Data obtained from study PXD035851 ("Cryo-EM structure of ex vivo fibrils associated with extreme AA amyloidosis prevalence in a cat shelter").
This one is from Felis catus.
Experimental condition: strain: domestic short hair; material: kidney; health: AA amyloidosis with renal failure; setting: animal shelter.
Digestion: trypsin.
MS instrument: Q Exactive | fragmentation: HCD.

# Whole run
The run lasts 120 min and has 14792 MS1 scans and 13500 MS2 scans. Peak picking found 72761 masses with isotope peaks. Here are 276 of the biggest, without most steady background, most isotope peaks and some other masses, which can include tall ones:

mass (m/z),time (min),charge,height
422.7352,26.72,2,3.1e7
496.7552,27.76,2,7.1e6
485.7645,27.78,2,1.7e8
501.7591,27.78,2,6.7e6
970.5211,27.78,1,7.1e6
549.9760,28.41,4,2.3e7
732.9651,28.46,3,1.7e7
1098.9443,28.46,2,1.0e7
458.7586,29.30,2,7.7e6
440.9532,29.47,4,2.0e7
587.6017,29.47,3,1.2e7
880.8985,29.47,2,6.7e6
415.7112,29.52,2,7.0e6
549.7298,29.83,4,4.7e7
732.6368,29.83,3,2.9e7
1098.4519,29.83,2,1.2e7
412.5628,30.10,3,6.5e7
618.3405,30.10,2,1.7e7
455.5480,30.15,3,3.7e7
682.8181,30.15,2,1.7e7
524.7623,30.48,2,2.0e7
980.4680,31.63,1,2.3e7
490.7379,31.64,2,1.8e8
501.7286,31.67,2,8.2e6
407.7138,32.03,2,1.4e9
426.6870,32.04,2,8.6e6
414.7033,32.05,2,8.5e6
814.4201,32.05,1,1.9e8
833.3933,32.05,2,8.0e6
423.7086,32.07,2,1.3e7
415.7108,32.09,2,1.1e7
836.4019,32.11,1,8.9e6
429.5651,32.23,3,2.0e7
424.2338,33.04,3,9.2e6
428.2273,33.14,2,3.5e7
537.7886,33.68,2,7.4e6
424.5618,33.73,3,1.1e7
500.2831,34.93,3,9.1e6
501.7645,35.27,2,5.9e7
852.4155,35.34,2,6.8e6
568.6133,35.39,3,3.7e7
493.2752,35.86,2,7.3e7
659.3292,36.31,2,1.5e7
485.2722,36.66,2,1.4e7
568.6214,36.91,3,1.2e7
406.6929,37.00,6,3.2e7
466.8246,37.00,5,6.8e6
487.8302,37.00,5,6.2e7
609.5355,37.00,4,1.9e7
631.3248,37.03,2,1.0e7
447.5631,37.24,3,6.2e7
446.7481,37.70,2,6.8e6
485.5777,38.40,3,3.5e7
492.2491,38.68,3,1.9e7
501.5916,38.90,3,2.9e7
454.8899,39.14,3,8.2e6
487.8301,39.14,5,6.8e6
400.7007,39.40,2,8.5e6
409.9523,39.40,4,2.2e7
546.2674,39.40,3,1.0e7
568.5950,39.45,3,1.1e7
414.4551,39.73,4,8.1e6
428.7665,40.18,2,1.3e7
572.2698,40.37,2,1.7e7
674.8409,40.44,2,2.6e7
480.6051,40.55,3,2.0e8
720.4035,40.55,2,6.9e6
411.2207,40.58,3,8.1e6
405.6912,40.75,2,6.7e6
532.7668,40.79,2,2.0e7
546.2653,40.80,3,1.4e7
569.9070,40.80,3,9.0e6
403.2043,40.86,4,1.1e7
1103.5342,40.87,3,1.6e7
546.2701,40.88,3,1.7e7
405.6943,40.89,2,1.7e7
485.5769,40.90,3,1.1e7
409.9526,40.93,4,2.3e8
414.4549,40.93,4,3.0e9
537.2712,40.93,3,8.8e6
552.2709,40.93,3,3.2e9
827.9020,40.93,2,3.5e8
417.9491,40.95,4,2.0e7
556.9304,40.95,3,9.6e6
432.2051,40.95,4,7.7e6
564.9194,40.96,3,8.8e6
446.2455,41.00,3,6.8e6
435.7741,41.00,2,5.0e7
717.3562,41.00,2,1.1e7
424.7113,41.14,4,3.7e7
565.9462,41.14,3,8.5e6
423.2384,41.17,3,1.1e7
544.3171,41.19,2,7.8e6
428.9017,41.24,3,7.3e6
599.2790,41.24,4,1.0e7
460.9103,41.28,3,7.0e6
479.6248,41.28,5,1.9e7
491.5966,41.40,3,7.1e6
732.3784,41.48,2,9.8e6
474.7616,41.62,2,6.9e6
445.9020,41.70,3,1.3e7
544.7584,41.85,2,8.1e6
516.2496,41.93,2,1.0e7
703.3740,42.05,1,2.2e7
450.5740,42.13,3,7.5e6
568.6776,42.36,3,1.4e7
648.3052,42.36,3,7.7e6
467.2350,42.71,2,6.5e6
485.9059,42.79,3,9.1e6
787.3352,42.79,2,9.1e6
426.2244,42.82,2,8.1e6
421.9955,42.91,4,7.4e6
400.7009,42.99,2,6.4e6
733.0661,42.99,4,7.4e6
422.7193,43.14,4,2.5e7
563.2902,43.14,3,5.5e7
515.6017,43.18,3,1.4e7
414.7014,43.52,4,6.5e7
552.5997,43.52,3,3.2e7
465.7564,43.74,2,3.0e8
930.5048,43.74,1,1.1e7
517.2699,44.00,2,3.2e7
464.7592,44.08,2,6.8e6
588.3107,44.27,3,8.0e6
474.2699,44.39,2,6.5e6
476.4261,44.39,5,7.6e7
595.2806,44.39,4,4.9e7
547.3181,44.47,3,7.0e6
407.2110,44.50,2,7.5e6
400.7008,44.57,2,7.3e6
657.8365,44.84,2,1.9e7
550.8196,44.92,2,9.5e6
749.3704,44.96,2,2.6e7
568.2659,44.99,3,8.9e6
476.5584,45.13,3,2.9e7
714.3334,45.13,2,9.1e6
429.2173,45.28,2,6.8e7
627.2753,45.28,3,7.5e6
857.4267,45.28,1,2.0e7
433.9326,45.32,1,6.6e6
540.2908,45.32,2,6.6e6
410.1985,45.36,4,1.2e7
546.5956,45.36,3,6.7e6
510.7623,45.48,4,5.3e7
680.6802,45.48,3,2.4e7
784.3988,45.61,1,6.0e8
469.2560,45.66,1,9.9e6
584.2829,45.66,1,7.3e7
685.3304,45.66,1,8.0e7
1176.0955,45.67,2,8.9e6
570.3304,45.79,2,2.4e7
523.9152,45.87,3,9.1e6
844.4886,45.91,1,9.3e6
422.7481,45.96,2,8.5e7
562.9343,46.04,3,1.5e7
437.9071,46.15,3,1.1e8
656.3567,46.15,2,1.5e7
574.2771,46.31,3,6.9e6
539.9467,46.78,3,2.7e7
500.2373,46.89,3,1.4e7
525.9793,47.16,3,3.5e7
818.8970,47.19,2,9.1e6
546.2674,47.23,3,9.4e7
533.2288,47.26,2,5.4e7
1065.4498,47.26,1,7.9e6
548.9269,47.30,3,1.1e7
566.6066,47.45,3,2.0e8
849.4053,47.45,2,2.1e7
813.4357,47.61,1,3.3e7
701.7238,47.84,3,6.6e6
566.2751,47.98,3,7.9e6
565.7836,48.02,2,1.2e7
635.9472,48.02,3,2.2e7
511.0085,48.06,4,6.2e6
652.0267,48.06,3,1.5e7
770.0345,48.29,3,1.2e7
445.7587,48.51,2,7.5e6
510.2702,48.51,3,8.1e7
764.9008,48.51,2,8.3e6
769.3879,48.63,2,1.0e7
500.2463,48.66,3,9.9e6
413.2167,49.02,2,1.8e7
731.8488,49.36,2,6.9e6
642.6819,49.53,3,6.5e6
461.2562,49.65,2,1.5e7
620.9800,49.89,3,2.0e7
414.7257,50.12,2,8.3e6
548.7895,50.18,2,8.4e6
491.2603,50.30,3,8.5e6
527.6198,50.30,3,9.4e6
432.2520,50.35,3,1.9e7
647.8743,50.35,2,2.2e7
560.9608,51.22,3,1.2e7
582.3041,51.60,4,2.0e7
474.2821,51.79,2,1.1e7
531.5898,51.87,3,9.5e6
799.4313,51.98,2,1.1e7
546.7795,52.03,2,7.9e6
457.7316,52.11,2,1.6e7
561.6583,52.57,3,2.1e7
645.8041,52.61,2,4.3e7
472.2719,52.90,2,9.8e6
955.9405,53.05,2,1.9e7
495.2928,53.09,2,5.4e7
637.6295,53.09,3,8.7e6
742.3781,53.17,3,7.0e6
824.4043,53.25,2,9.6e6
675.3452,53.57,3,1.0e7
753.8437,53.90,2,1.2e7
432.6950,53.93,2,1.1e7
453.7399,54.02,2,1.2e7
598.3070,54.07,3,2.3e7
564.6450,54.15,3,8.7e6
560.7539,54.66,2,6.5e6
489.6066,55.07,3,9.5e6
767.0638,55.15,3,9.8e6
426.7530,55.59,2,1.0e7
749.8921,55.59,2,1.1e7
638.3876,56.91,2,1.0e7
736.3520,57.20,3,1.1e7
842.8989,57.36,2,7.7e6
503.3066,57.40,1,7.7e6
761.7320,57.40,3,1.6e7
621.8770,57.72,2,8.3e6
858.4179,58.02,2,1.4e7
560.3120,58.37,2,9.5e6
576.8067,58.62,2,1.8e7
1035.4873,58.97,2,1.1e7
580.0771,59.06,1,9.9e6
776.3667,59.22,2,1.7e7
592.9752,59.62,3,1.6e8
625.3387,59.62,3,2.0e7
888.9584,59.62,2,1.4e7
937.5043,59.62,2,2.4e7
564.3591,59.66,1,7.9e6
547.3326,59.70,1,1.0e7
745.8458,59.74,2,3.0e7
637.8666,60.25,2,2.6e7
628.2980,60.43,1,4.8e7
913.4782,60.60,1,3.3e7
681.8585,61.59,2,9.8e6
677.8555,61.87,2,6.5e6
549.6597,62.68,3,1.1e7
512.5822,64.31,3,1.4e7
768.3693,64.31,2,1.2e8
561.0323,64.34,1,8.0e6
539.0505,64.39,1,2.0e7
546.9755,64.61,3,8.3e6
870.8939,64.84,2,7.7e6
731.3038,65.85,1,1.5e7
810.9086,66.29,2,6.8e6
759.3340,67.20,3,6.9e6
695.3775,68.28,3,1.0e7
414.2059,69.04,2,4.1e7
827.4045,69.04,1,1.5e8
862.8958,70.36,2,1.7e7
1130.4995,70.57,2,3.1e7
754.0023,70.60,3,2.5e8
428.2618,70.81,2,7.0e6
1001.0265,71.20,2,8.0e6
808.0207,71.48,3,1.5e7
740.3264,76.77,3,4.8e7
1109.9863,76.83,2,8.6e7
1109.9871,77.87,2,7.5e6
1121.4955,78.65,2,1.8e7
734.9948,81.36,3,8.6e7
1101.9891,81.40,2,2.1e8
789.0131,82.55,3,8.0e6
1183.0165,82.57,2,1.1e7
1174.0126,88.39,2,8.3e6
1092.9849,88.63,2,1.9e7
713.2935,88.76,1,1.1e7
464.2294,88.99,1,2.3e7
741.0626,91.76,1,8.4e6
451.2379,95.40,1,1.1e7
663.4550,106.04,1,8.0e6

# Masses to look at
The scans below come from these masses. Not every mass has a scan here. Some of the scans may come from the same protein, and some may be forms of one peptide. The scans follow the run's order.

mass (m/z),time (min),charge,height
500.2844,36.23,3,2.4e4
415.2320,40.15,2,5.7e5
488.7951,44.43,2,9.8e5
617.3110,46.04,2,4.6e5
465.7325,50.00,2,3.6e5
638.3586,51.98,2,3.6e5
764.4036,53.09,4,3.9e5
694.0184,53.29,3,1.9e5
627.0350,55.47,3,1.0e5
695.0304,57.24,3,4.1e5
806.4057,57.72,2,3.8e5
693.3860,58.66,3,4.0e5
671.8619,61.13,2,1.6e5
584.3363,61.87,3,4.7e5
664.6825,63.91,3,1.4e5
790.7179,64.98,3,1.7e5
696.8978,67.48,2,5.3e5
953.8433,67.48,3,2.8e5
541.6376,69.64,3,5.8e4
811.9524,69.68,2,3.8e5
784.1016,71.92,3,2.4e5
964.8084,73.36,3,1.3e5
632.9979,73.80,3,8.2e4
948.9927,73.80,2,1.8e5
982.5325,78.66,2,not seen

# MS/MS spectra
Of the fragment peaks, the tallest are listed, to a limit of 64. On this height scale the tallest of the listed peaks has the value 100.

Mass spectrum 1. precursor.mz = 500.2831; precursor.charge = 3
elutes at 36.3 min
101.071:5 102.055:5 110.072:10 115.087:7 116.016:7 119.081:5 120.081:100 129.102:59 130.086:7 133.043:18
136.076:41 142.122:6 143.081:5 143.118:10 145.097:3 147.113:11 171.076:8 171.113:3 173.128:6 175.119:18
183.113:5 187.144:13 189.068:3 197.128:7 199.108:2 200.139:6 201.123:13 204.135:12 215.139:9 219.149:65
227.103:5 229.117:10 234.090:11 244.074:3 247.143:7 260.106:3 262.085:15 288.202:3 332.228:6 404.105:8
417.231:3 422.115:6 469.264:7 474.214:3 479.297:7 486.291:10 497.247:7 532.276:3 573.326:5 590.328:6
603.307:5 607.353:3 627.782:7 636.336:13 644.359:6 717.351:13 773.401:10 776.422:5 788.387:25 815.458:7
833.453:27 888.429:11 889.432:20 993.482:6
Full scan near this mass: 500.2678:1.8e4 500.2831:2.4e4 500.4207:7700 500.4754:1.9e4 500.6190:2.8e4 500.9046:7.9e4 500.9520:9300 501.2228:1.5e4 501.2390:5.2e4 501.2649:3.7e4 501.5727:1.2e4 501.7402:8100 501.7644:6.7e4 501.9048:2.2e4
Assigned peaks: nothing assigned
Candidates: none found

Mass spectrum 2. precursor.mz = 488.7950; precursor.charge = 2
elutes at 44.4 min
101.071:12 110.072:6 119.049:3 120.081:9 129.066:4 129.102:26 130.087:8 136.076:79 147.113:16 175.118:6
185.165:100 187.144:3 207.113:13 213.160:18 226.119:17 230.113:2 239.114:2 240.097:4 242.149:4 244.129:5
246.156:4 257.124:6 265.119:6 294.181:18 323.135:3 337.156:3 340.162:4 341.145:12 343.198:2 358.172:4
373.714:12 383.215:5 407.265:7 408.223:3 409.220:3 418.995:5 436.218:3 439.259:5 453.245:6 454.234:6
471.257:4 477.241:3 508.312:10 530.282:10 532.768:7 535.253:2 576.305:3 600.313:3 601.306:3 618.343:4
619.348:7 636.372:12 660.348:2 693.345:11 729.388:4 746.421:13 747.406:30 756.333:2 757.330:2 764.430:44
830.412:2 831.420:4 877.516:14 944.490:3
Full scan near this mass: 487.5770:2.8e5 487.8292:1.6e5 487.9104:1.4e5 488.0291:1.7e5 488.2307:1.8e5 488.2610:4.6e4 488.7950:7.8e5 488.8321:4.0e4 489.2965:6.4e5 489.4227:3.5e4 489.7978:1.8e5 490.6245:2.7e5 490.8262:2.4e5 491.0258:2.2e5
Assigned peaks: 185.17: a2, 764.43: y6, 747.41: y6-NH3, 129.10: y1-H2O, 294.18: y2, 213.16: b2, 147.11: y1, 877.52: y7, 746.42: y6-H2O, 373.71: y6-H2O++, 636.37: y5, 101.07: imm(Q), 508.31: y4, 120.08: imm(F), 130.09: y1-NH3, 407.27: y3, 619.35: y5-NH3, 257.12: int(QQ), 439.26: y7++, 242.15: int(IQ), 358.17: int(QQT), 340.16: int(QQT-H2O), 471.26: int(IQQT), 343.20: int(QTL), 230.11: int(QT)
Candidates:
1. VIQQTLFK 0.99

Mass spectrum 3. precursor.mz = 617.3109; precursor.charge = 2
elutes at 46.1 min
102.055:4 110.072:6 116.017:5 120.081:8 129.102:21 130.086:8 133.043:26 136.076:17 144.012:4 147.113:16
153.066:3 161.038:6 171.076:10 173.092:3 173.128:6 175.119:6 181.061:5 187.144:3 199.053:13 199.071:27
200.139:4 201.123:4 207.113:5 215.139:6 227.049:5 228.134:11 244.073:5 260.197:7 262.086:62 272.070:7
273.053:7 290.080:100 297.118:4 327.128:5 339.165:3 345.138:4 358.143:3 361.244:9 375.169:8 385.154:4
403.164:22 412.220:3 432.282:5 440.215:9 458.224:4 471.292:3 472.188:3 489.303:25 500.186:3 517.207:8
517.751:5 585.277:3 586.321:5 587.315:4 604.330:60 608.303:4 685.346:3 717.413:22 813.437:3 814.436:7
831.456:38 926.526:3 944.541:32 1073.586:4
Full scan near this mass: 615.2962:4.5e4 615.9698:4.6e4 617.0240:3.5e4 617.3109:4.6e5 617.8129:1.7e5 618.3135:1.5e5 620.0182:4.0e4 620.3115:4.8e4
Assigned peaks: 290.08: b2, 262.09: a2, 831.46: y8, 944.54: y9, 133.04: a1, 717.41: y7, 403.16: b3, 129.10: y1-H2O, 147.11: y1, 228.13: int(LN), 361.24: y3, 375.17: a3, 130.09: y1-NH3, 517.21: b4, 260.20: y2, 272.07: b2-H2O, 814.44: y8-NH3, 215.14: int(TL), 608.30: prec-H2O++, 385.15: b3-H2O, 1073.59: y10, 200.14: int(LN-CO), 102.06: imm(E), 500.19: b4-NH3, 187.14: int(TL-CO), 926.53: y9-H2O
Candidates:
1. C(cam)ELNSAPTTLK 0.75

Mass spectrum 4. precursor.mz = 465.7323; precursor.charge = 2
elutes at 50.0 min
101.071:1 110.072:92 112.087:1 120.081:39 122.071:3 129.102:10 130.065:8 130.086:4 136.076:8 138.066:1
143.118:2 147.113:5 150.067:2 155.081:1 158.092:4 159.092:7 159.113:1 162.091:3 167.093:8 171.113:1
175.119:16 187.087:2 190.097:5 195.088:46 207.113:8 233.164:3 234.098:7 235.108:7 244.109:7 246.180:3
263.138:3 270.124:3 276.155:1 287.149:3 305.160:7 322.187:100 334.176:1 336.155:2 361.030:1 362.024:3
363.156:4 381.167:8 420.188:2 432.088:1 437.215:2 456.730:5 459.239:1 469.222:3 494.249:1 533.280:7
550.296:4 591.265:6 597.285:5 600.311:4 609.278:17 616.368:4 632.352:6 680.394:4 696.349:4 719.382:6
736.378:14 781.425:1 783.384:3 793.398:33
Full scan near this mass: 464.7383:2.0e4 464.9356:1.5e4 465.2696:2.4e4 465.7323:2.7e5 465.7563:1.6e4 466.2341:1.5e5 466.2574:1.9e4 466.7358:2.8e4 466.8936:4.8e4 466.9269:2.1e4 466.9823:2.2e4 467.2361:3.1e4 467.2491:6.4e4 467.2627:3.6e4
Assigned peaks: 322.19: y2, 110.07: imm(H), 195.09: b2, 120.08: imm(F), 793.40: y6, 609.28: b5, 175.12: y1, 736.38: y5, 381.17: b3, 167.09: a2, 305.16: y2-NH3, 159.09: imm(W), 244.11: int(GW), 591.27: b5-H2O, 456.73: prec-H2O++, 550.30: y4, 158.09: y1-NH3, 363.16: b3-H2O, 420.19: y3-NH3, 437.22: y3, 494.25: b4, 112.09: imm(R-NH3)
Candidates:
1. HGWLDFR 0.99

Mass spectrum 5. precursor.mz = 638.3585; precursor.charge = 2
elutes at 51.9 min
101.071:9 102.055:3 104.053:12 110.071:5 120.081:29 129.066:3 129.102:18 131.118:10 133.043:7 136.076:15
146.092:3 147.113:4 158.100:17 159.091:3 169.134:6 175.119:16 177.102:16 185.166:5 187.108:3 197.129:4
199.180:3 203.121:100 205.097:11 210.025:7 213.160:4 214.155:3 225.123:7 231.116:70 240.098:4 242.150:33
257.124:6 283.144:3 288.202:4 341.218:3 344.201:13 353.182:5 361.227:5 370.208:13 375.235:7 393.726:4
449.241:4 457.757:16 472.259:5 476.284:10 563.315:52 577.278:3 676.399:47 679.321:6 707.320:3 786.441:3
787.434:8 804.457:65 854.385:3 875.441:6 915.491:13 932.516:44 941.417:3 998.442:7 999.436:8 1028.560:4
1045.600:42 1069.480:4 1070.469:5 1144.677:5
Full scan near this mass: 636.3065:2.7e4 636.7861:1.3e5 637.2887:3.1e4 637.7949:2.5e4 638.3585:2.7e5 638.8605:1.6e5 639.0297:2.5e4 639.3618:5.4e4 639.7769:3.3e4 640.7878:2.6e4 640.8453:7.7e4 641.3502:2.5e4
Assigned peaks: 203.12: a2, 231.12: b2, 804.46: y7, 563.32: y5, 676.40: y6, 932.52: y8, 1045.60: y9, 242.15: int(LQ), 175.12: y1, 457.76: y8-H2O++, 370.21: int(LQQ), 915.49: y8-NH3, 344.20: b3, 104.05: imm(M), 476.28: y4, 101.07: imm(Q), 787.43: y7-NH3, 375.24: y3, 257.12: int(QQ), 185.17: int(VL-CO), 1144.68: y10, 472.26: b4, 288.20: y2, 393.73: y7-H2O++, 213.16: int(VL), 786.44: y7-H2O, 341.22: int(VLQ), 214.16: int(LQ-CO)
Candidates:
1. MVLQQISTSLR 0.99

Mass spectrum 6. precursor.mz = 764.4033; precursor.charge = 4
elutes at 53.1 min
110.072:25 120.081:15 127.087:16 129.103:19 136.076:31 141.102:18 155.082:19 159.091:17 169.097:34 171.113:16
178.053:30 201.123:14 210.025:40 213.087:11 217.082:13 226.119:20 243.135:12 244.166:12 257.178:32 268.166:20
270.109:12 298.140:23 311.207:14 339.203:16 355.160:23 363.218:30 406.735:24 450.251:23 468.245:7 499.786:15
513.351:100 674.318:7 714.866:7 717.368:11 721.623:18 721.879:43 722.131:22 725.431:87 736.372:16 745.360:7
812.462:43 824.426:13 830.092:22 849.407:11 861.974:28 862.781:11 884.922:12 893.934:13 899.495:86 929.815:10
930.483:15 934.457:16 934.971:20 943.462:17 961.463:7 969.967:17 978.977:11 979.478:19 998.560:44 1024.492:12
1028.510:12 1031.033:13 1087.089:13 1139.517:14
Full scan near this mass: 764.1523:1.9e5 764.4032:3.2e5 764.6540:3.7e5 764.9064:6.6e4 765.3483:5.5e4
Assigned peaks: 513.35: y4, 725.43: y6, 899.50: y8, 998.56: y9, 721.88: y28++++ M+1, 812.46: y7, 169.10: int(PA), 257.18: y4++, 363.22: y6++, 861.97: y17++, 110.07: imm(H), 406.74: y7++, 355.16: int(GPAE), 298.14: int(PAE), 450.25: y8++, 722.13: y28++++ M+2, 268.17: b3, 226.12: int(GPA), 129.10: y1-H2O, 155.08: int(GP), 979.48: b20++ M+1, 721.62: y28++++, 141.10: int(PA-CO), 943.46: b19++, 934.46: b19-H2O++, 339.20: b4, 127.09: int(GP-CO), 171.11: b2, 499.79: y9++, 311.21: a4, 1087.09: y21++, 217.08: int(ES), 1028.51: b21++, 862.78: y25+++, 213.09: int(PD), 978.98: b20++, 468.25: b5, 714.87: b14++
Candidates:
1. IGPAEVENALAEHPAVAESAVVSSPDPIRK selected as M+1 0.90

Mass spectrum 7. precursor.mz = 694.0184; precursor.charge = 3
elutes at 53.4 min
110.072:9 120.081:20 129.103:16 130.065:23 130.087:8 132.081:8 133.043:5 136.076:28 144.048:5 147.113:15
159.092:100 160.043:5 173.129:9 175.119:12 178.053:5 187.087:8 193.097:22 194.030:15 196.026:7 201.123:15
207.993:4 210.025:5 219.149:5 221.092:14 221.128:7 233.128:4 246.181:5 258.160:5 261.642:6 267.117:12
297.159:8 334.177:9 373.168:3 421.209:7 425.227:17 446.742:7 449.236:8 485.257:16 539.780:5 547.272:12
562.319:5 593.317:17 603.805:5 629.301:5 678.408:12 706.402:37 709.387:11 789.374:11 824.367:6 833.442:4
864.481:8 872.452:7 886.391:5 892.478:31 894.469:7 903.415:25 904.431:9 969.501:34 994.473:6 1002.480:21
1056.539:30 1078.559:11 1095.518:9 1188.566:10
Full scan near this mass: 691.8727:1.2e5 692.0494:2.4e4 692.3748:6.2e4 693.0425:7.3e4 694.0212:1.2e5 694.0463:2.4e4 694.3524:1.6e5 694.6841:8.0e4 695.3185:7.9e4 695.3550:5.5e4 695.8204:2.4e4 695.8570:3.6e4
Assigned peaks: 159.09: imm(W), 706.40: b7, 892.48: b8, 903.42: y8, 1002.48: y9, 593.32: b6, 425.23: b4, 129.10: y1-H2O, 147.11: y1, 547.27: y5, 678.41: a7, 1078.56: b9, 789.37: y7, 1188.57: y10, 864.48: a8, 297.16: b6++, 130.09: y1-NH3, 446.74: b8++, 261.64: b5++, 539.78: b9++, 246.18: y2, 886.39: y8-NH3, 373.17: int(WW)
Candidates:
1. RGPNPALWWVNNQGDEVK 0.99

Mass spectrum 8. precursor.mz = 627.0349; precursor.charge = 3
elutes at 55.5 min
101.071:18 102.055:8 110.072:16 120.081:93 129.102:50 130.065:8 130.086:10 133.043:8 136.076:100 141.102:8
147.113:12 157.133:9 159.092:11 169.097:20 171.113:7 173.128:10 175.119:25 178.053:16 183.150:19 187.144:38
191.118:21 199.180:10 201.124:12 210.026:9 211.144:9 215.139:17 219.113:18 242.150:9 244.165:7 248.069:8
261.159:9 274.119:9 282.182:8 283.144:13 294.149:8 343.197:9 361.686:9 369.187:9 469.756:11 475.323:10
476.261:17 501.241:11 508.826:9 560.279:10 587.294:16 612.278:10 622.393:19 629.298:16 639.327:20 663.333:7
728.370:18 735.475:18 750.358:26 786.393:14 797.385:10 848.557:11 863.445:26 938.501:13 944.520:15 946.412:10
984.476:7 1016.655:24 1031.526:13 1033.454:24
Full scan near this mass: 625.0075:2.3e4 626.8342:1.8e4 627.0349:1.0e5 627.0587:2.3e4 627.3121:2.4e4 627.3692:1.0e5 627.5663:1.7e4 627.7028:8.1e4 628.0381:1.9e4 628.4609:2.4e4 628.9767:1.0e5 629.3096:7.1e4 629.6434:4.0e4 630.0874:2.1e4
Assigned peaks: 136.08: imm(Y), 120.08: imm(F), 129.10: y1-H2O, 750.36: b6, 863.45: b7, 1016.66: y9, 622.39: y5, 735.48: y6, 587.29: b5, 1031.53: b9, 147.11: y1, 848.56: y7, 130.09: y1-NH3, 475.32: y4, 508.83: y9++, 294.15: b5++, 282.18: int(LPA), 133.04: imm(C(cam))
Candidates:
1. KALNC(cam)YLPAIIFVTKK 0.99

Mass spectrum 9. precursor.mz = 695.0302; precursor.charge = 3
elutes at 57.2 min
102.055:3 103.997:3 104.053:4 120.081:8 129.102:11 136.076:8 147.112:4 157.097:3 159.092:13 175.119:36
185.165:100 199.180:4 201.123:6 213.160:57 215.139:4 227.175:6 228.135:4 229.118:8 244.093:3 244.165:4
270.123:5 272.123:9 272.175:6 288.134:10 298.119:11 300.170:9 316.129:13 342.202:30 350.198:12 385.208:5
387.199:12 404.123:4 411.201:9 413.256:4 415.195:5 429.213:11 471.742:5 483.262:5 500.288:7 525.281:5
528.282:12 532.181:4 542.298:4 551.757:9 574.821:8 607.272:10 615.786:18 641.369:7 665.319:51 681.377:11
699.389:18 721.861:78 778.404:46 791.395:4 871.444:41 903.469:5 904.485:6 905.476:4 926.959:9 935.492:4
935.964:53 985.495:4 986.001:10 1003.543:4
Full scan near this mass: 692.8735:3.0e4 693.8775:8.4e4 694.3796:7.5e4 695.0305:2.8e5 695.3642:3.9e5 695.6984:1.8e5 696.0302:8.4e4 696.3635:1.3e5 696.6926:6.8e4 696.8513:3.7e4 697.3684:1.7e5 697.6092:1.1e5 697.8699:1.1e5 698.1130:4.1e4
Assigned peaks: 185.17: a2, 721.86: y13++, 213.16: b2, 935.96: y16++, 665.32: y12++, 778.40: y14++, 871.44: y15++, 175.12: y1, 342.20: b3, 699.39: y6, 615.79: y11++, 159.09: imm(W), 316.13: int(EW), 528.28: b4, 350.20: y6++, 387.20: y3, 129.10: int(VG-CO), 681.38: y6-H2O, 298.12: int(EW-H2O), 429.21: int(EWI), 607.27: y11-NH3++, 288.13: int(EW-CO), 986.00: y17++ M+1, 300.17: int(WI), 411.20: int(EWI-H2O), 551.76: y10++, 272.12: int(DVG), 926.96: y16-H2O++, 229.12: int(VE), 500.29: a4, 641.37: b5, 272.18: int(WI-CO), 201.12: int(VE-CO), 227.18: int(II), 415.20: int(VEW), 471.74: y9++, 985.50: y17++, 199.18: int(II-CO), 404.12: int(C(cam)GAD), 542.30: int(EWII), 413.26: int(WII), 228.14: int(VQ), 244.09: int(GAD), 102.06: imm(E), 157.10: int(VG)
Candidates:
1. LVEWIIVQC(cam)GADVGRPDR 0.99

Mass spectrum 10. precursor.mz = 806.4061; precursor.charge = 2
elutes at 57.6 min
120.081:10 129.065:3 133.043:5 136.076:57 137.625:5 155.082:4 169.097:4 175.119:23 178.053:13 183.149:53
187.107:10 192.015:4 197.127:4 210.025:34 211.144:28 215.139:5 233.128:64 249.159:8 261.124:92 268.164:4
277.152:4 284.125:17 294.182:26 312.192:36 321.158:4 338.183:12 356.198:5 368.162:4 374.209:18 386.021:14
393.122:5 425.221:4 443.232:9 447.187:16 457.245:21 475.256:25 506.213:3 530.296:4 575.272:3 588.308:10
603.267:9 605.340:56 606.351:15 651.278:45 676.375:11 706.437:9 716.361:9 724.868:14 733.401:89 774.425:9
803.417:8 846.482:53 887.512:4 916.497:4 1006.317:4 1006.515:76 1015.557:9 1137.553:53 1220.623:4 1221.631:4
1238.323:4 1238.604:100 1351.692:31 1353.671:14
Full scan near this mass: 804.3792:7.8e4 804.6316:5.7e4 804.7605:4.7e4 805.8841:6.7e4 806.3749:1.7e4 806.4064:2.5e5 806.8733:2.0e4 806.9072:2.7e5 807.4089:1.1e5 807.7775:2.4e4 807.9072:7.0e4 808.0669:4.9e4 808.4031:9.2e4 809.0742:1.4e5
Assigned peaks: 1238.60: y11, 261.12: b2, 733.40: y7, 1006.52: y9, 233.13: a2, 136.08: imm(Y), 605.34: y5, 1137.55: y10, 846.48: y8, 183.15: int(PI-CO), 312.19: int(PIT), 1351.69: y12, 211.14: int(PI), 294.18: int(PIT-H2O), 475.26: b4, 175.12: y1, 457.25: b4-H2O, 374.21: b3, 724.87: y13++, 338.18: y2, 676.38: y6, 588.31: y5-NH3, 603.27: int(PITMC(cam)), 443.23: int(PITM), 133.04: imm(C(cam)), 215.14: int(IT), 356.20: b3-H2O, 169.10: int(AP), 197.13: int(IT-H2O), 268.16: int(PAV), 321.16: y2-NH3, 129.07: int(GA), 506.21: int(ITMC(cam))
Candidates:
1. YPITMC(cam)LGAPAVYR 0.99

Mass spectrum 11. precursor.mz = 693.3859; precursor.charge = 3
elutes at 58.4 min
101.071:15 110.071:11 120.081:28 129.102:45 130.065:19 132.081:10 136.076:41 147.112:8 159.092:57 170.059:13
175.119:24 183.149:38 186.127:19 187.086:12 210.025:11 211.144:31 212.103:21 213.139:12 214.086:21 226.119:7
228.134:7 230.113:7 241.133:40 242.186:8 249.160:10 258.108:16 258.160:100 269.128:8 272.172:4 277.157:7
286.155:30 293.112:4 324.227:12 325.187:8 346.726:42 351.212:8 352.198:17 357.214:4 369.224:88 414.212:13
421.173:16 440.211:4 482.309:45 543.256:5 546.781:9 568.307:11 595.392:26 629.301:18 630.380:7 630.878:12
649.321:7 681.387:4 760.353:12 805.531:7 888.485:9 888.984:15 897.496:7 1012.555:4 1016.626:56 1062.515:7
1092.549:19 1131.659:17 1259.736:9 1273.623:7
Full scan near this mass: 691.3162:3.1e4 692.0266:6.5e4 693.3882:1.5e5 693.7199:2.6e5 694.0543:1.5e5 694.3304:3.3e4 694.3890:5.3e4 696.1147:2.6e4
Assigned peaks: 258.16: a2, 369.22: y3, 159.09: imm(W), 1016.63: y9, 482.31: y4, 346.73: y6++, 136.08: imm(Y), 183.15: int(LP-CO), 211.14: int(LP), 286.16: b2, 595.39: y5, 175.12: y1, 212.10: int(PN), 352.20: y3-NH3, 1131.66: y10, 258.11: int(QE), 421.17: int(QEY), 101.07: imm(Q), 888.98: y15-NH3++ M+1, 414.21: b3, 324.23: int(LPL), 249.16: int(YI-CO), 1259.74: y11, 888.49: y15-NH3++, 351.21: y3-H2O, 242.19: int(IK), 325.19: int(PNL), 1062.52: b8, 1273.62: b10, 228.13: int(VQ), 230.11: int(QE-CO), 805.53: y7, 277.16: int(YI), 630.38: y11++, 543.26: b4, 357.21: int(IKD), 440.21: int(DPNL), 272.17: y2, 293.11: int(EY)
Candidates:
1. WVQEYIKDPNLPLLPPR 0.99

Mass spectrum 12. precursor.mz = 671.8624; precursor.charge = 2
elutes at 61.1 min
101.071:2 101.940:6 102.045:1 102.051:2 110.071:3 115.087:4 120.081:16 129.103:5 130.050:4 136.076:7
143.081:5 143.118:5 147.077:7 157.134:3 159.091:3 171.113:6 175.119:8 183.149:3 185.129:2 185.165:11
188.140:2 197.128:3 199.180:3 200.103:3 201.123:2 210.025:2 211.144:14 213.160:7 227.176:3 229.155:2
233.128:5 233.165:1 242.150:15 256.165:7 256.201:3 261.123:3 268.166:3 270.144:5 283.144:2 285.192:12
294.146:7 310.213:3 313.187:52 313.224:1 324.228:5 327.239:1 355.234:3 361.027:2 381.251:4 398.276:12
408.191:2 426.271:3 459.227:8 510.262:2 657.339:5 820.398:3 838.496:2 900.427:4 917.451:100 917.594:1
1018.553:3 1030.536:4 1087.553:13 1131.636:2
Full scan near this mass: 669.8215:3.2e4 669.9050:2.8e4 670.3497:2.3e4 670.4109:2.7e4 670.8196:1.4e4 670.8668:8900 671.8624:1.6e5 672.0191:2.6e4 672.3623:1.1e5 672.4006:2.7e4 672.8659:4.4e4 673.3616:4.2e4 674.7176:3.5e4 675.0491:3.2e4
Assigned peaks: 917.45: y7, 313.19: b4, 120.08: imm(F), 242.15: int(AIG), 211.14: int(IP), 1087.55: y9, 285.19: a4, 398.28: a5, 175.12: y1, 459.23: y7++, 136.08: imm(Y), 256.17: b3, 171.11: int(IG), 233.13: int(PY-CO), 657.34: y5, 143.12: int(IG-CO), 143.08: b2, 900.43: y7-NH3, 115.09: a2, 1030.54: y8, 381.25: int(IGIP), 820.40: y6, 183.15: int(IP-CO), 261.12: int(PY), 355.23: int(AIGI), 268.17: int(GIP), 157.13: int(AI-CO), 426.27: b5, 185.13: int(AI), 408.19: int(PYF), 510.26: y4
Candidates:
1. AAIGIPYFTAYR 0.99

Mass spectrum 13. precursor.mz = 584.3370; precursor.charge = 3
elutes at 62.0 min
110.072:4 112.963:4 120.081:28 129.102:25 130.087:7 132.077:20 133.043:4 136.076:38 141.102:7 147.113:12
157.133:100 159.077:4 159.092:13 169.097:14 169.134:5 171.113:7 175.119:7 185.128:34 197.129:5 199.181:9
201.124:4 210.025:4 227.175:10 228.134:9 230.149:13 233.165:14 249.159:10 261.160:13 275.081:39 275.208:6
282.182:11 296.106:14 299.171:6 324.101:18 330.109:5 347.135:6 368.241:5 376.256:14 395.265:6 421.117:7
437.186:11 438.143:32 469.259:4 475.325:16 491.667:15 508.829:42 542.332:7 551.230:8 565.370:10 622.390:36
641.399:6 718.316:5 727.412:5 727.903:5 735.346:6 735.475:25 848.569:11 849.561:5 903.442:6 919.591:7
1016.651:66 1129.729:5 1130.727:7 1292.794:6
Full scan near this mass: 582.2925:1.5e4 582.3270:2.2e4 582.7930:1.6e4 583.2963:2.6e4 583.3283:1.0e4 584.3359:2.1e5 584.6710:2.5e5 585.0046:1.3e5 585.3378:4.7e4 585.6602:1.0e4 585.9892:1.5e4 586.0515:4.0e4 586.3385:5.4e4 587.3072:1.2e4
Compared with scan 8, this peptide measures about 128.09 Da lighter. The peaks in common include scan 8's y1, y4, y5, y6, y7, y9 and y9++. Shifted by that mass: scan 8's b7 to 735.35 (b6 here), b9 to 903.44 (b8 here).
Assigned peaks: 157.13: a2, 1016.65: y9, 508.83: y9++, 275.08: int(NC(cam)), 136.08: imm(Y), 622.39: y5, 185.13: b2, 438.14: int(NC(cam)Y), 120.08: imm(F), 129.10: y1-H2O, 735.48: y6, 324.10: int(C(cam)Y), 475.33: y4, 169.10: int(PA), 296.11: int(C(cam)Y-CO), 233.17: int(IF-CO), 376.26: y3, 261.16: int(IF), 230.15: int(TK), 147.11: y1, 282.18: int(LPA), 437.19: int(C(cam)YL), 848.57: y7, 565.37: y10++, 227.18: int(II), 228.13: int(LN), 199.18: int(II-CO), 551.23: int(LNC(cam)Y), 130.09: y1-NH3, 542.33: int(PAIIF), 141.10: int(PA-CO), 919.59: y8, 275.21: y2, 395.27: int(LPAI), 903.44: b8, 1292.79: y11, 299.17: b3, 735.35: b6, 641.40: int(PAIIFV), 368.24: y6++, 1129.73: y10, 718.32: b6-NH3, 201.12: int(VT), 133.04: imm(C(cam))
Candidates:
1. ALNC(cam)YLPAIIFVTKK 0.99

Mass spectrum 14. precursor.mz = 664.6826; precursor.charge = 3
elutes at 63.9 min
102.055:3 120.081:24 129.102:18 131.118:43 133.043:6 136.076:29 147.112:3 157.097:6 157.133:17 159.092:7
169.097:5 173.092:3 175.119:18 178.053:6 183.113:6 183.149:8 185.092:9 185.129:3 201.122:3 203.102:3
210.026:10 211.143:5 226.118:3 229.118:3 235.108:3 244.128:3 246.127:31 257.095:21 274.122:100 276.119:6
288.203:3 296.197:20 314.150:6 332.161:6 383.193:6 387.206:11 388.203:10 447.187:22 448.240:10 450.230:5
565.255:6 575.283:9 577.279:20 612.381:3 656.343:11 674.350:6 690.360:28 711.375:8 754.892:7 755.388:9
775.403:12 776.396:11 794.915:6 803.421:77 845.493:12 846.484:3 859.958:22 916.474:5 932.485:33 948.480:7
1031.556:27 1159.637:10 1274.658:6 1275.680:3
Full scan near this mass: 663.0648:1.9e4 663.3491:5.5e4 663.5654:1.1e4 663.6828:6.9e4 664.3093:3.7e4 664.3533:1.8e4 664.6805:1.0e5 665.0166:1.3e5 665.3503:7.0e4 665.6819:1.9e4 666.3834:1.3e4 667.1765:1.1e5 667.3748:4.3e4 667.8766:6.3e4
Assigned peaks: 274.12: b2, 803.42: y13++, 932.49: y7, 246.13: a2, 690.36: y5, 1031.56: y8, 120.08: imm(F), 859.96: y14++, 447.19: int(PSFD), 577.28: y4, 175.12: y1, 387.21: b3, 1159.64: y9, 448.24: y3, 185.09: int(PS), 575.28: int(PSFDK), 755.39: y12++ M+1, 711.38: y11++, 183.15: int(LP-CO), 754.89: y12++, 133.04: imm(C(cam)), 314.15: int(PSF-H2O), 332.16: int(PSF), 794.92: y13-NH3++, 674.35: int(PSFDKV), 157.10: int(PS-CO), 211.14: int(LP), 102.06: imm(E), 201.12: int(VE-CO), 244.13: int(DK), 235.11: int(SF), 288.20: y2, 229.12: int(VE)
Candidates:
1. LC(cam)LPSFDKVELLEC(cam)IR 0.99

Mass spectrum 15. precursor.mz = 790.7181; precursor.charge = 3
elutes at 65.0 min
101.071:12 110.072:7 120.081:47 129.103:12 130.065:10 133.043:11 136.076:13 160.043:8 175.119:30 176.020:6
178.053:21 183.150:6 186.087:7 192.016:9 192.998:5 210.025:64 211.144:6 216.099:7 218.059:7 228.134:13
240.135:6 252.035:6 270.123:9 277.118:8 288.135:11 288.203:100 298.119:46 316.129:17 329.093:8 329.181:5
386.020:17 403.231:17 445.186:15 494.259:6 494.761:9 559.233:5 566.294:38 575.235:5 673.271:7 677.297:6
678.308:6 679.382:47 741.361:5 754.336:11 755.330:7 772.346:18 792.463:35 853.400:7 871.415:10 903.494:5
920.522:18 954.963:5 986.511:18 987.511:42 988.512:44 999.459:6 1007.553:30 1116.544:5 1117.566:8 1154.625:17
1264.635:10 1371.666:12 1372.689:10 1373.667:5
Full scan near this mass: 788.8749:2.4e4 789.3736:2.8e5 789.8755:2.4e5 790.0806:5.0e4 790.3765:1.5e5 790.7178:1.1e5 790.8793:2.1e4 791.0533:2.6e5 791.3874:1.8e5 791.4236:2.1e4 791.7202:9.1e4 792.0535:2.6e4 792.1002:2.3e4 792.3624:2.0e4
Assigned peaks: 288.20: y2, 679.38: y5, 120.08: imm(F), 566.29: y4, 792.46: y6, 175.12: y1, 1007.55: y8, 772.35: b7, 920.52: y7, 403.23: y3, 1154.63: y9, 445.19: int(VQGC(cam)), 136.08: imm(Y), 228.13: int(VQ), 1371.67: y11, 101.07: imm(Q), 133.04: imm(C(cam)), 754.34: b7-H2O, 871.42: b8, 216.10: int(SQ), 853.40: b8-H2O, 755.33: b7-NH3, 186.09: int(QG), 218.06: int(GC(cam)), 673.27: b6, 240.14: b2-H2O, 559.23: b5, 741.36: y12-H2O++, 954.96: y16-H2O++, 903.49: y7-NH3, 329.18: b3
Candidates:
1. EKADDNVVQGC(cam)FSQLLYDIR 0.99

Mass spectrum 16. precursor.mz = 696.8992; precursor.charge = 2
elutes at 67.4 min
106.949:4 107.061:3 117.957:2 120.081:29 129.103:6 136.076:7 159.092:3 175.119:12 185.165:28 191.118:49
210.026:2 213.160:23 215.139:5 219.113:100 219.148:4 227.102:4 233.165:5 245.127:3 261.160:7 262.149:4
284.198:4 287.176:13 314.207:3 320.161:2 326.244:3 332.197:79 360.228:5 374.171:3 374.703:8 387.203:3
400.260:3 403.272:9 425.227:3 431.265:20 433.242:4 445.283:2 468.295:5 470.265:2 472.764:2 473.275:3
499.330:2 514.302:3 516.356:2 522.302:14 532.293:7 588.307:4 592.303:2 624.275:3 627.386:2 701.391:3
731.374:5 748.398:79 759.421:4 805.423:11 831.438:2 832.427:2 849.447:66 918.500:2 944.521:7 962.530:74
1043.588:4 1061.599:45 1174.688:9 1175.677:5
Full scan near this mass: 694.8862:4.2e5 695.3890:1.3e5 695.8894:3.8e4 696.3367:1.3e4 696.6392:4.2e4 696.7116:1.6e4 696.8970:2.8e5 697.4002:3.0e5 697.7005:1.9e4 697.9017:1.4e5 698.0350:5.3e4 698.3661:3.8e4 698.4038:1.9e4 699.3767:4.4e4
Assigned peaks: 219.11: b2, 748.40: y6, 332.20: b3, 962.53: y8, 849.45: y7, 191.12: a2, 1061.60: y9, 120.08: imm(F), 185.17: int(IV-CO), 213.16: int(IV), 431.27: b4, 522.30: y4, 175.12: y1, 1174.69: y10, 403.27: a4, 374.70: y6++, 944.52: y8-H2O, 261.16: int(FI), 215.14: int(LT), 233.17: int(FI-CO), 731.37: y6-NH3, 360.23: int(FIV), 1043.59: y9-H2O, 262.15: y2, 227.10: int(PE), 326.24: int(IVL), 374.17: int(PEF), 314.21: int(VLT), 245.13: y2-NH3, 425.23: y7++, 831.44: y7-H2O, 472.76: y8-H2O++, 832.43: y7-NH3, 627.39: b6-H2O
Candidates:
1. AFIVLTPEFLSR 0.99

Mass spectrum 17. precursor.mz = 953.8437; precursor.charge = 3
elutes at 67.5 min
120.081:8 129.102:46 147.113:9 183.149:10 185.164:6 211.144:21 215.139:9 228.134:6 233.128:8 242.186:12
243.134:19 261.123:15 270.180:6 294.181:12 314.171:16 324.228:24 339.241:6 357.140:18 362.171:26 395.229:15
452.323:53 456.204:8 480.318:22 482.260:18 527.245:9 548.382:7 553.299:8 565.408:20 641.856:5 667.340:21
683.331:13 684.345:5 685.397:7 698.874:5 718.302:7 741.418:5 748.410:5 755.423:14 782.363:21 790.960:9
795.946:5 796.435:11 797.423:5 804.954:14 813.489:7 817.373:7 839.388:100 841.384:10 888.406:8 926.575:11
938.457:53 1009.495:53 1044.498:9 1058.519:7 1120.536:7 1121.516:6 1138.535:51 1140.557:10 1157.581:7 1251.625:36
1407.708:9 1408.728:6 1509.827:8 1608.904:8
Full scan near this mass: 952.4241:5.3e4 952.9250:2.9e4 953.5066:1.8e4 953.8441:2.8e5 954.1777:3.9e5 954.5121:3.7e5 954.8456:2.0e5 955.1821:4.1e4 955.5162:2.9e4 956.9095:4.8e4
Assigned peaks: 839.39: y8, 938.46: y9, 452.32: b4, 1009.50: y10, 1138.54: y11, 129.10: y1-H2O, 1251.63: y12, 362.17: int(PYT), 324.23: int(PLL), 667.34: y6, 782.36: y7, 211.14: int(PL), 565.41: b5, 243.13: int(IE), 482.26: y4, 357.14: int(PGSD), 314.17: int(IEA), 261.12: int(PY), 395.23: y3, 804.95: b16++, 755.42: b15++, 242.19: b2, 294.18: y2, 796.44: b16-NH3++, 926.58: b8, 183.15: int(PL-CO), 147.11: y1, 215.14: int(IE-CO), 1407.71: y14, 527.25: int(PGSDVA), 120.08: imm(F), 1608.90: b16, 1509.83: b15, 233.13: int(PY-CO), 553.30: y5, 685.40: int(PLLPYT), 548.38: b5-NH3, 1120.54: y11-H2O, 1121.52: y11-NH3, 228.13: int(VAG), 270.18: int(GVI), 339.24: b3, 795.95: b16-H2O++, 641.86: b12++
Candidates:
1. IKPLLPYTPGSDVAGVIEAVGDNASTFK 0.99

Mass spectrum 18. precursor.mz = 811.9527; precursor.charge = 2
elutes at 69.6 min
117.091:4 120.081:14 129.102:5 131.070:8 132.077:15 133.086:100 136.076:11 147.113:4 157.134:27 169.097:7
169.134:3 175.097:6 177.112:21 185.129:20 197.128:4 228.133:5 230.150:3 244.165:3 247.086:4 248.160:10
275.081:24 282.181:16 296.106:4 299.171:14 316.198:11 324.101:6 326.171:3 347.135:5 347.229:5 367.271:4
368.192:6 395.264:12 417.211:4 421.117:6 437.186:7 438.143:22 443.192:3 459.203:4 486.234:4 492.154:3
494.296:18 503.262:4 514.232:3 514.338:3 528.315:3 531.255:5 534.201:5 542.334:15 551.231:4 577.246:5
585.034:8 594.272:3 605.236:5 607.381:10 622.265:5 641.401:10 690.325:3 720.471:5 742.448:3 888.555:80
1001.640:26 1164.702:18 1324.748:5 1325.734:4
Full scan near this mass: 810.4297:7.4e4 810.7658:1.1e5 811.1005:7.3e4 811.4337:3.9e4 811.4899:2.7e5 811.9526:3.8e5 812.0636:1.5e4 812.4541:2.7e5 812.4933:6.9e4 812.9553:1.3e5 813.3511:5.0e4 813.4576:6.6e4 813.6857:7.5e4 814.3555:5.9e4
Relative to scan 13, the neutral mass is about 128.10 Da lighter. Shared peaks include scan 13's b2, b3 and y1. Moved by the same mass: that scan's y3 to 248.16 (y2 here), y4 to 347.23 (y3 here), y5 to 494.30 (y4 here), y6 to 607.38 (y5 here), y7 to 720.47 (y6 here).
Assigned peaks: 888.56: y8, 157.13: a2, 1001.64: y9, 275.08: int(NC(cam)), 438.14: int(NC(cam)Y), 185.13: b2, 1164.70: y10, 494.30: y4, 282.18: int(LPA), 542.33: int(PAIIF), 120.08: imm(F), 299.17: b3, 395.26: int(LPAI), 136.08: imm(Y), 607.38: y5, 248.16: y2, 641.40: int(PAIIFV), 437.19: int(C(cam)YL), 169.10: int(PA), 324.10: int(C(cam)Y), 605.24: b5-NH3, 622.27: b5, 347.23: y3, 228.13: int(LN), 129.10: y1-H2O, 720.47: y6, 147.11: y1, 551.23: int(LNC(cam)Y), 296.11: int(C(cam)Y-CO), 459.20: b4, 247.09: int(NC(cam)-CO), 594.27: a5, 230.15: y2-H2O
Candidates:
1. ALNC(cam)YLPAIIFVTK 0.99

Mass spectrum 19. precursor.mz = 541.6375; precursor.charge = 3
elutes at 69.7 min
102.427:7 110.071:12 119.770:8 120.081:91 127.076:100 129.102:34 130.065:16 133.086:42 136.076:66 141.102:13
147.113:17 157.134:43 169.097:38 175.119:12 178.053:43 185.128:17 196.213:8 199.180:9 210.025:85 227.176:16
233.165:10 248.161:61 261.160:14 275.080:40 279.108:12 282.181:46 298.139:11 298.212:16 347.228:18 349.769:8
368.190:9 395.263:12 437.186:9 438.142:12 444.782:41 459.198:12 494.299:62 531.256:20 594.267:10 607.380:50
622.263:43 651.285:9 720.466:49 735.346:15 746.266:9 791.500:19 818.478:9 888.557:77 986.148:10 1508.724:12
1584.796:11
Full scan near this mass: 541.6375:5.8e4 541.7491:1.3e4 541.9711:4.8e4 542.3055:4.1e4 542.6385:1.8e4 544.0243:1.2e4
Same neutral mass as scan 18, in a different charge state and at about the same time. The peaks in common include scan 18's b5, y1, y2, y3, y4, y5, y6 and y8.
Assigned peaks: 120.08: imm(F), 888.56: y8, 136.08: imm(Y), 494.30: y4, 248.16: y2, 607.38: y5, 720.47: y6, 282.18: int(LPA), 622.26: b5, 157.13: a2, 444.78: y8++, 275.08: int(NC(cam)), 169.10: int(PA), 129.10: y1-H2O, 791.50: y7, 347.23: y3, 147.11: y1, 185.13: b2, 227.18: int(II), 298.21: int(AII), 735.35: b6, 261.16: int(IF), 141.10: int(PA-CO), 395.26: int(LPAI), 438.14: int(NC(cam)Y), 459.20: b4, 594.27: a5, 233.17: int(IF-CO), 437.19: int(C(cam)YL), 199.18: int(II-CO)
Candidates:
1. ALNC(cam)YLPAIIFVTK 0.99

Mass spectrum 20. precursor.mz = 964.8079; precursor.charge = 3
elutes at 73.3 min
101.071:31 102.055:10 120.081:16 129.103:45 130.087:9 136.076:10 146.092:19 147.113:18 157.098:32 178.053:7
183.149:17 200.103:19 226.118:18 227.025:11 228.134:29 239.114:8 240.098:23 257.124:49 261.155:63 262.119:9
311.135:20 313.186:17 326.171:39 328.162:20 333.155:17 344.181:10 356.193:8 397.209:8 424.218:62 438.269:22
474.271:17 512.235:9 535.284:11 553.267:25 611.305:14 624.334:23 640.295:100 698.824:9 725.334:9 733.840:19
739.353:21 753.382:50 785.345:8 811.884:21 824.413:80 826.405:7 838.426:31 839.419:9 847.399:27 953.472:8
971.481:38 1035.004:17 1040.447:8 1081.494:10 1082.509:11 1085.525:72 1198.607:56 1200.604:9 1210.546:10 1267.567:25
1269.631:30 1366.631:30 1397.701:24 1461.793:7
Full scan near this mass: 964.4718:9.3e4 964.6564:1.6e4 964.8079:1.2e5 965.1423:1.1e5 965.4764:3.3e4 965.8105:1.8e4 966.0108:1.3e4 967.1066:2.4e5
Assigned peaks: nothing assigned
Candidates: unidentified

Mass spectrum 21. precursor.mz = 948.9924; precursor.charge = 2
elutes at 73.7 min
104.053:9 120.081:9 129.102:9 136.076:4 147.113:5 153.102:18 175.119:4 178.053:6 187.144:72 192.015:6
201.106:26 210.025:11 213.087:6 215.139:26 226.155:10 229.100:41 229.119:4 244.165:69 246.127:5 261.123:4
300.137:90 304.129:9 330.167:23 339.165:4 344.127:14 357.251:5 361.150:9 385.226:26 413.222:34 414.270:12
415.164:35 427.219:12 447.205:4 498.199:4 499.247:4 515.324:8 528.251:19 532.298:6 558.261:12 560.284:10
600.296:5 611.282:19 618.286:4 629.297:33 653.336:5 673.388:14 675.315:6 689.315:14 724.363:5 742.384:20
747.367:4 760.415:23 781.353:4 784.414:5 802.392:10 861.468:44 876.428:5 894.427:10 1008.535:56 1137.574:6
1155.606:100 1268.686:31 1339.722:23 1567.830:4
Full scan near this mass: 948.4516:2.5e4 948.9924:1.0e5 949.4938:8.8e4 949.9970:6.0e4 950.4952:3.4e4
Assigned peaks: 1155.61: y11, 300.14: int(PMA), 187.14: a2, 244.17: y2, 1008.54: y10, 861.47: y9, 229.10: int(PM), 415.16: int(DPMA), 413.22: int(PMAI), 629.30: b6, 1268.69: y12, 215.14: b2, 201.11: int(PM-CO), 1339.72: y13, 760.42: y8, 330.17: b3, 742.38: b7, 611.28: b6-H2O, 344.13: int(DPM), 673.39: y7, 414.27: y4, 427.22: b4, 558.26: b5, 226.16: y2-H2O, 104.05: imm(M), 120.08: imm(F), 129.10: y1-H2O, 515.32: y5, 1137.57: b10, 213.09: int(DP), 724.36: b7-H2O, 784.41: y15++, 147.11: y1, 357.25: y3, 1567.83: y15, 229.12: int(LD)
Candidates:
1. TLDPMAIFFTSGTTGLPK 0.99

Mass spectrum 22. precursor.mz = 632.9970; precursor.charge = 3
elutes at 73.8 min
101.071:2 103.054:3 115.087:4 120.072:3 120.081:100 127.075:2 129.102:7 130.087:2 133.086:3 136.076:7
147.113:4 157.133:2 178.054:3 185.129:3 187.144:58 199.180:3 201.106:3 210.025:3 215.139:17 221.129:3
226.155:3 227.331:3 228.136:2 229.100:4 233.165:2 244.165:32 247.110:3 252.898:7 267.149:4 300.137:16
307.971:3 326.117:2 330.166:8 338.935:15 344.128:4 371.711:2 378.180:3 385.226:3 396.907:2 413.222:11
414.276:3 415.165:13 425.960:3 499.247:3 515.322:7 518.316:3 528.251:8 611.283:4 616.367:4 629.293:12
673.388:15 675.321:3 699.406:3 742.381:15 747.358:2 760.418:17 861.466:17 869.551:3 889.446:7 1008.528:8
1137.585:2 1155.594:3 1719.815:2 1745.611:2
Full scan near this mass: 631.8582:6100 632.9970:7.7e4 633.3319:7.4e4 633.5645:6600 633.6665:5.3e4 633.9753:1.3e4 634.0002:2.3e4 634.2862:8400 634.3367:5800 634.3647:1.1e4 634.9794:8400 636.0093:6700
The same neutral mass as scan 21, at another charge and at about the same time. Recurring here: scan 21's y2, y4, y5, y7, y8, y9, y10 and y11.
Assigned peaks: 120.08: imm(F), 187.14: a2, 244.17: y2, 760.42: y8, 861.47: y9, 215.14: b2, 300.14: int(PMA), 742.38: b7, 673.39: y7, 415.17: int(DPMA), 629.29: b6, 413.22: int(PMAI), 1008.53: y10, 330.17: b3, 129.10: y1-H2O, 515.32: y5, 889.45: b8, 611.28: b6-H2O, 229.10: int(PM), 147.11: y1, 344.13: int(DPM), 616.37: y6, 1155.59: y11, 226.16: y2-H2O, 201.11: int(PM-CO), 414.28: y4, 185.13: int(AI), 157.13: int(AI-CO), 371.71: y8-H2O++, 130.09: y1-NH3
Candidates:
1. TLDPMAIFFTSGTTGLPK 0.99

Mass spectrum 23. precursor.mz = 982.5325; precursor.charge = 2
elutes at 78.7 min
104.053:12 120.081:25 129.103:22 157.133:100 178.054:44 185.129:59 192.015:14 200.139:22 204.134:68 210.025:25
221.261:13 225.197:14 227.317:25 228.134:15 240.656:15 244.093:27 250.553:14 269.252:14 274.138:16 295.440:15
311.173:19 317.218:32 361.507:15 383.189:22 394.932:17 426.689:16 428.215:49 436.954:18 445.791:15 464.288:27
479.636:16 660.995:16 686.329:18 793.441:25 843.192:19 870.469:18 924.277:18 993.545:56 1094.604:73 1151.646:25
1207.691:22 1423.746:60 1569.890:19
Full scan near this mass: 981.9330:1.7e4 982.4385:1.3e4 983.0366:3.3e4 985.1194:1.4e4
Assigned peaks: 157.13: a2, 1094.60: y10, 204.13: y2, 1423.75: y13, 185.13: b2, 993.55: y9, 428.22: b4, 317.22: y3, 244.09: int(EN), 464.29: y4, 793.44: y7, 120.08: imm(F), 200.14: int(NI-CO), 1207.69: y11, 129.10: y1-H2O, 870.47: b8, 228.13: int(NI)
Candidates:
1. AIENIDTLTSLESLFLGK 0.99

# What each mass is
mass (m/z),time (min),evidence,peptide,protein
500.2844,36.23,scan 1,unassigned,-
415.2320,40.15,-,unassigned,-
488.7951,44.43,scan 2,VIQQTLFK,ACSM1
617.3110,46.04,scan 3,C(cam)ELNSAPTTLK (uncertain),-
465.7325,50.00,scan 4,HGWLDFR,ACSM1
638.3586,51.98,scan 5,MVLQQISTSLR,ACSM1
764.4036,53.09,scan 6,IGPAEVENALAEHPAVAESAVVSSPDPIRK selected as M+1,ACSM1
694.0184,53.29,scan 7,RGPNPALWWVNNQGDEVK,ACSM1
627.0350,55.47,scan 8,KALNC(cam)YLPAIIFVTKK,CCL16
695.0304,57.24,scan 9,LVEWIIVQC(cam)GADVGRPDR,TAGLN
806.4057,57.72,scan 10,YPITMC(cam)LGAPAVYR,ACSM1
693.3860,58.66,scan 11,WVQEYIKDPNLPLLPPR,CCL16
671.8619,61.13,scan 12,AAIGIPYFTAYR,CRYZ
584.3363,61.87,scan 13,ALNC(cam)YLPAIIFVTKK,CCL16
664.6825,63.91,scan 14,LC(cam)LPSFDKVELLEC(cam)IR,BCAT2
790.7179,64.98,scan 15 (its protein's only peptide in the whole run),EKADDNVVQGC(cam)FSQLLYDIR,TSPAN1 (rests on one peptide)
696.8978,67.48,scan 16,AFIVLTPEFLSR,ACSM1
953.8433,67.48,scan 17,IKPLLPYTPGSDVAGVIEAVGDNASTFK,CRYZ
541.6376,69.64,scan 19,ALNC(cam)YLPAIIFVTK,CCL16
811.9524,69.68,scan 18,ALNC(cam)YLPAIIFVTK,CCL16
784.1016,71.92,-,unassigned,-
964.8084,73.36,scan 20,unassigned,-
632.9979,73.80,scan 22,TLDPMAIFFTSGTTGLPK,ACSM1
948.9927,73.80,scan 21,TLDPMAIFFTSGTTGLPK,ACSM1
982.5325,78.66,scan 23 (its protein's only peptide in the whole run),AIENIDTLTSLESLFLGK,PPP1R7 (rests on one peptide)

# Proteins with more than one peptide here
- Scans 2, 4, 5, 6, 7, 10, 16, 21 and 22: 8 peptides of medium-chain acyl-CoA ligase (ACSM1, A0ABI7Z394). These scans cover residues 68-85, 194-200, 217-234, 301-333, 479-508 and 513-524 of its 577 residues.
- Scans 8, 11, 13, 18 and 19: 4 peptides of C-C motif chemokine (CCL16, A0ABI7YZ07). These scans cover residues 54-69 and 81-97 of its 107 residues.
- Scans 12 and 17: 2 peptides of Enoyl reductase (ER) domain-containing protein (CRYZ, A0ABI7XTE9). These scans cover residues 82-109 and 148-159 of its 351 residues.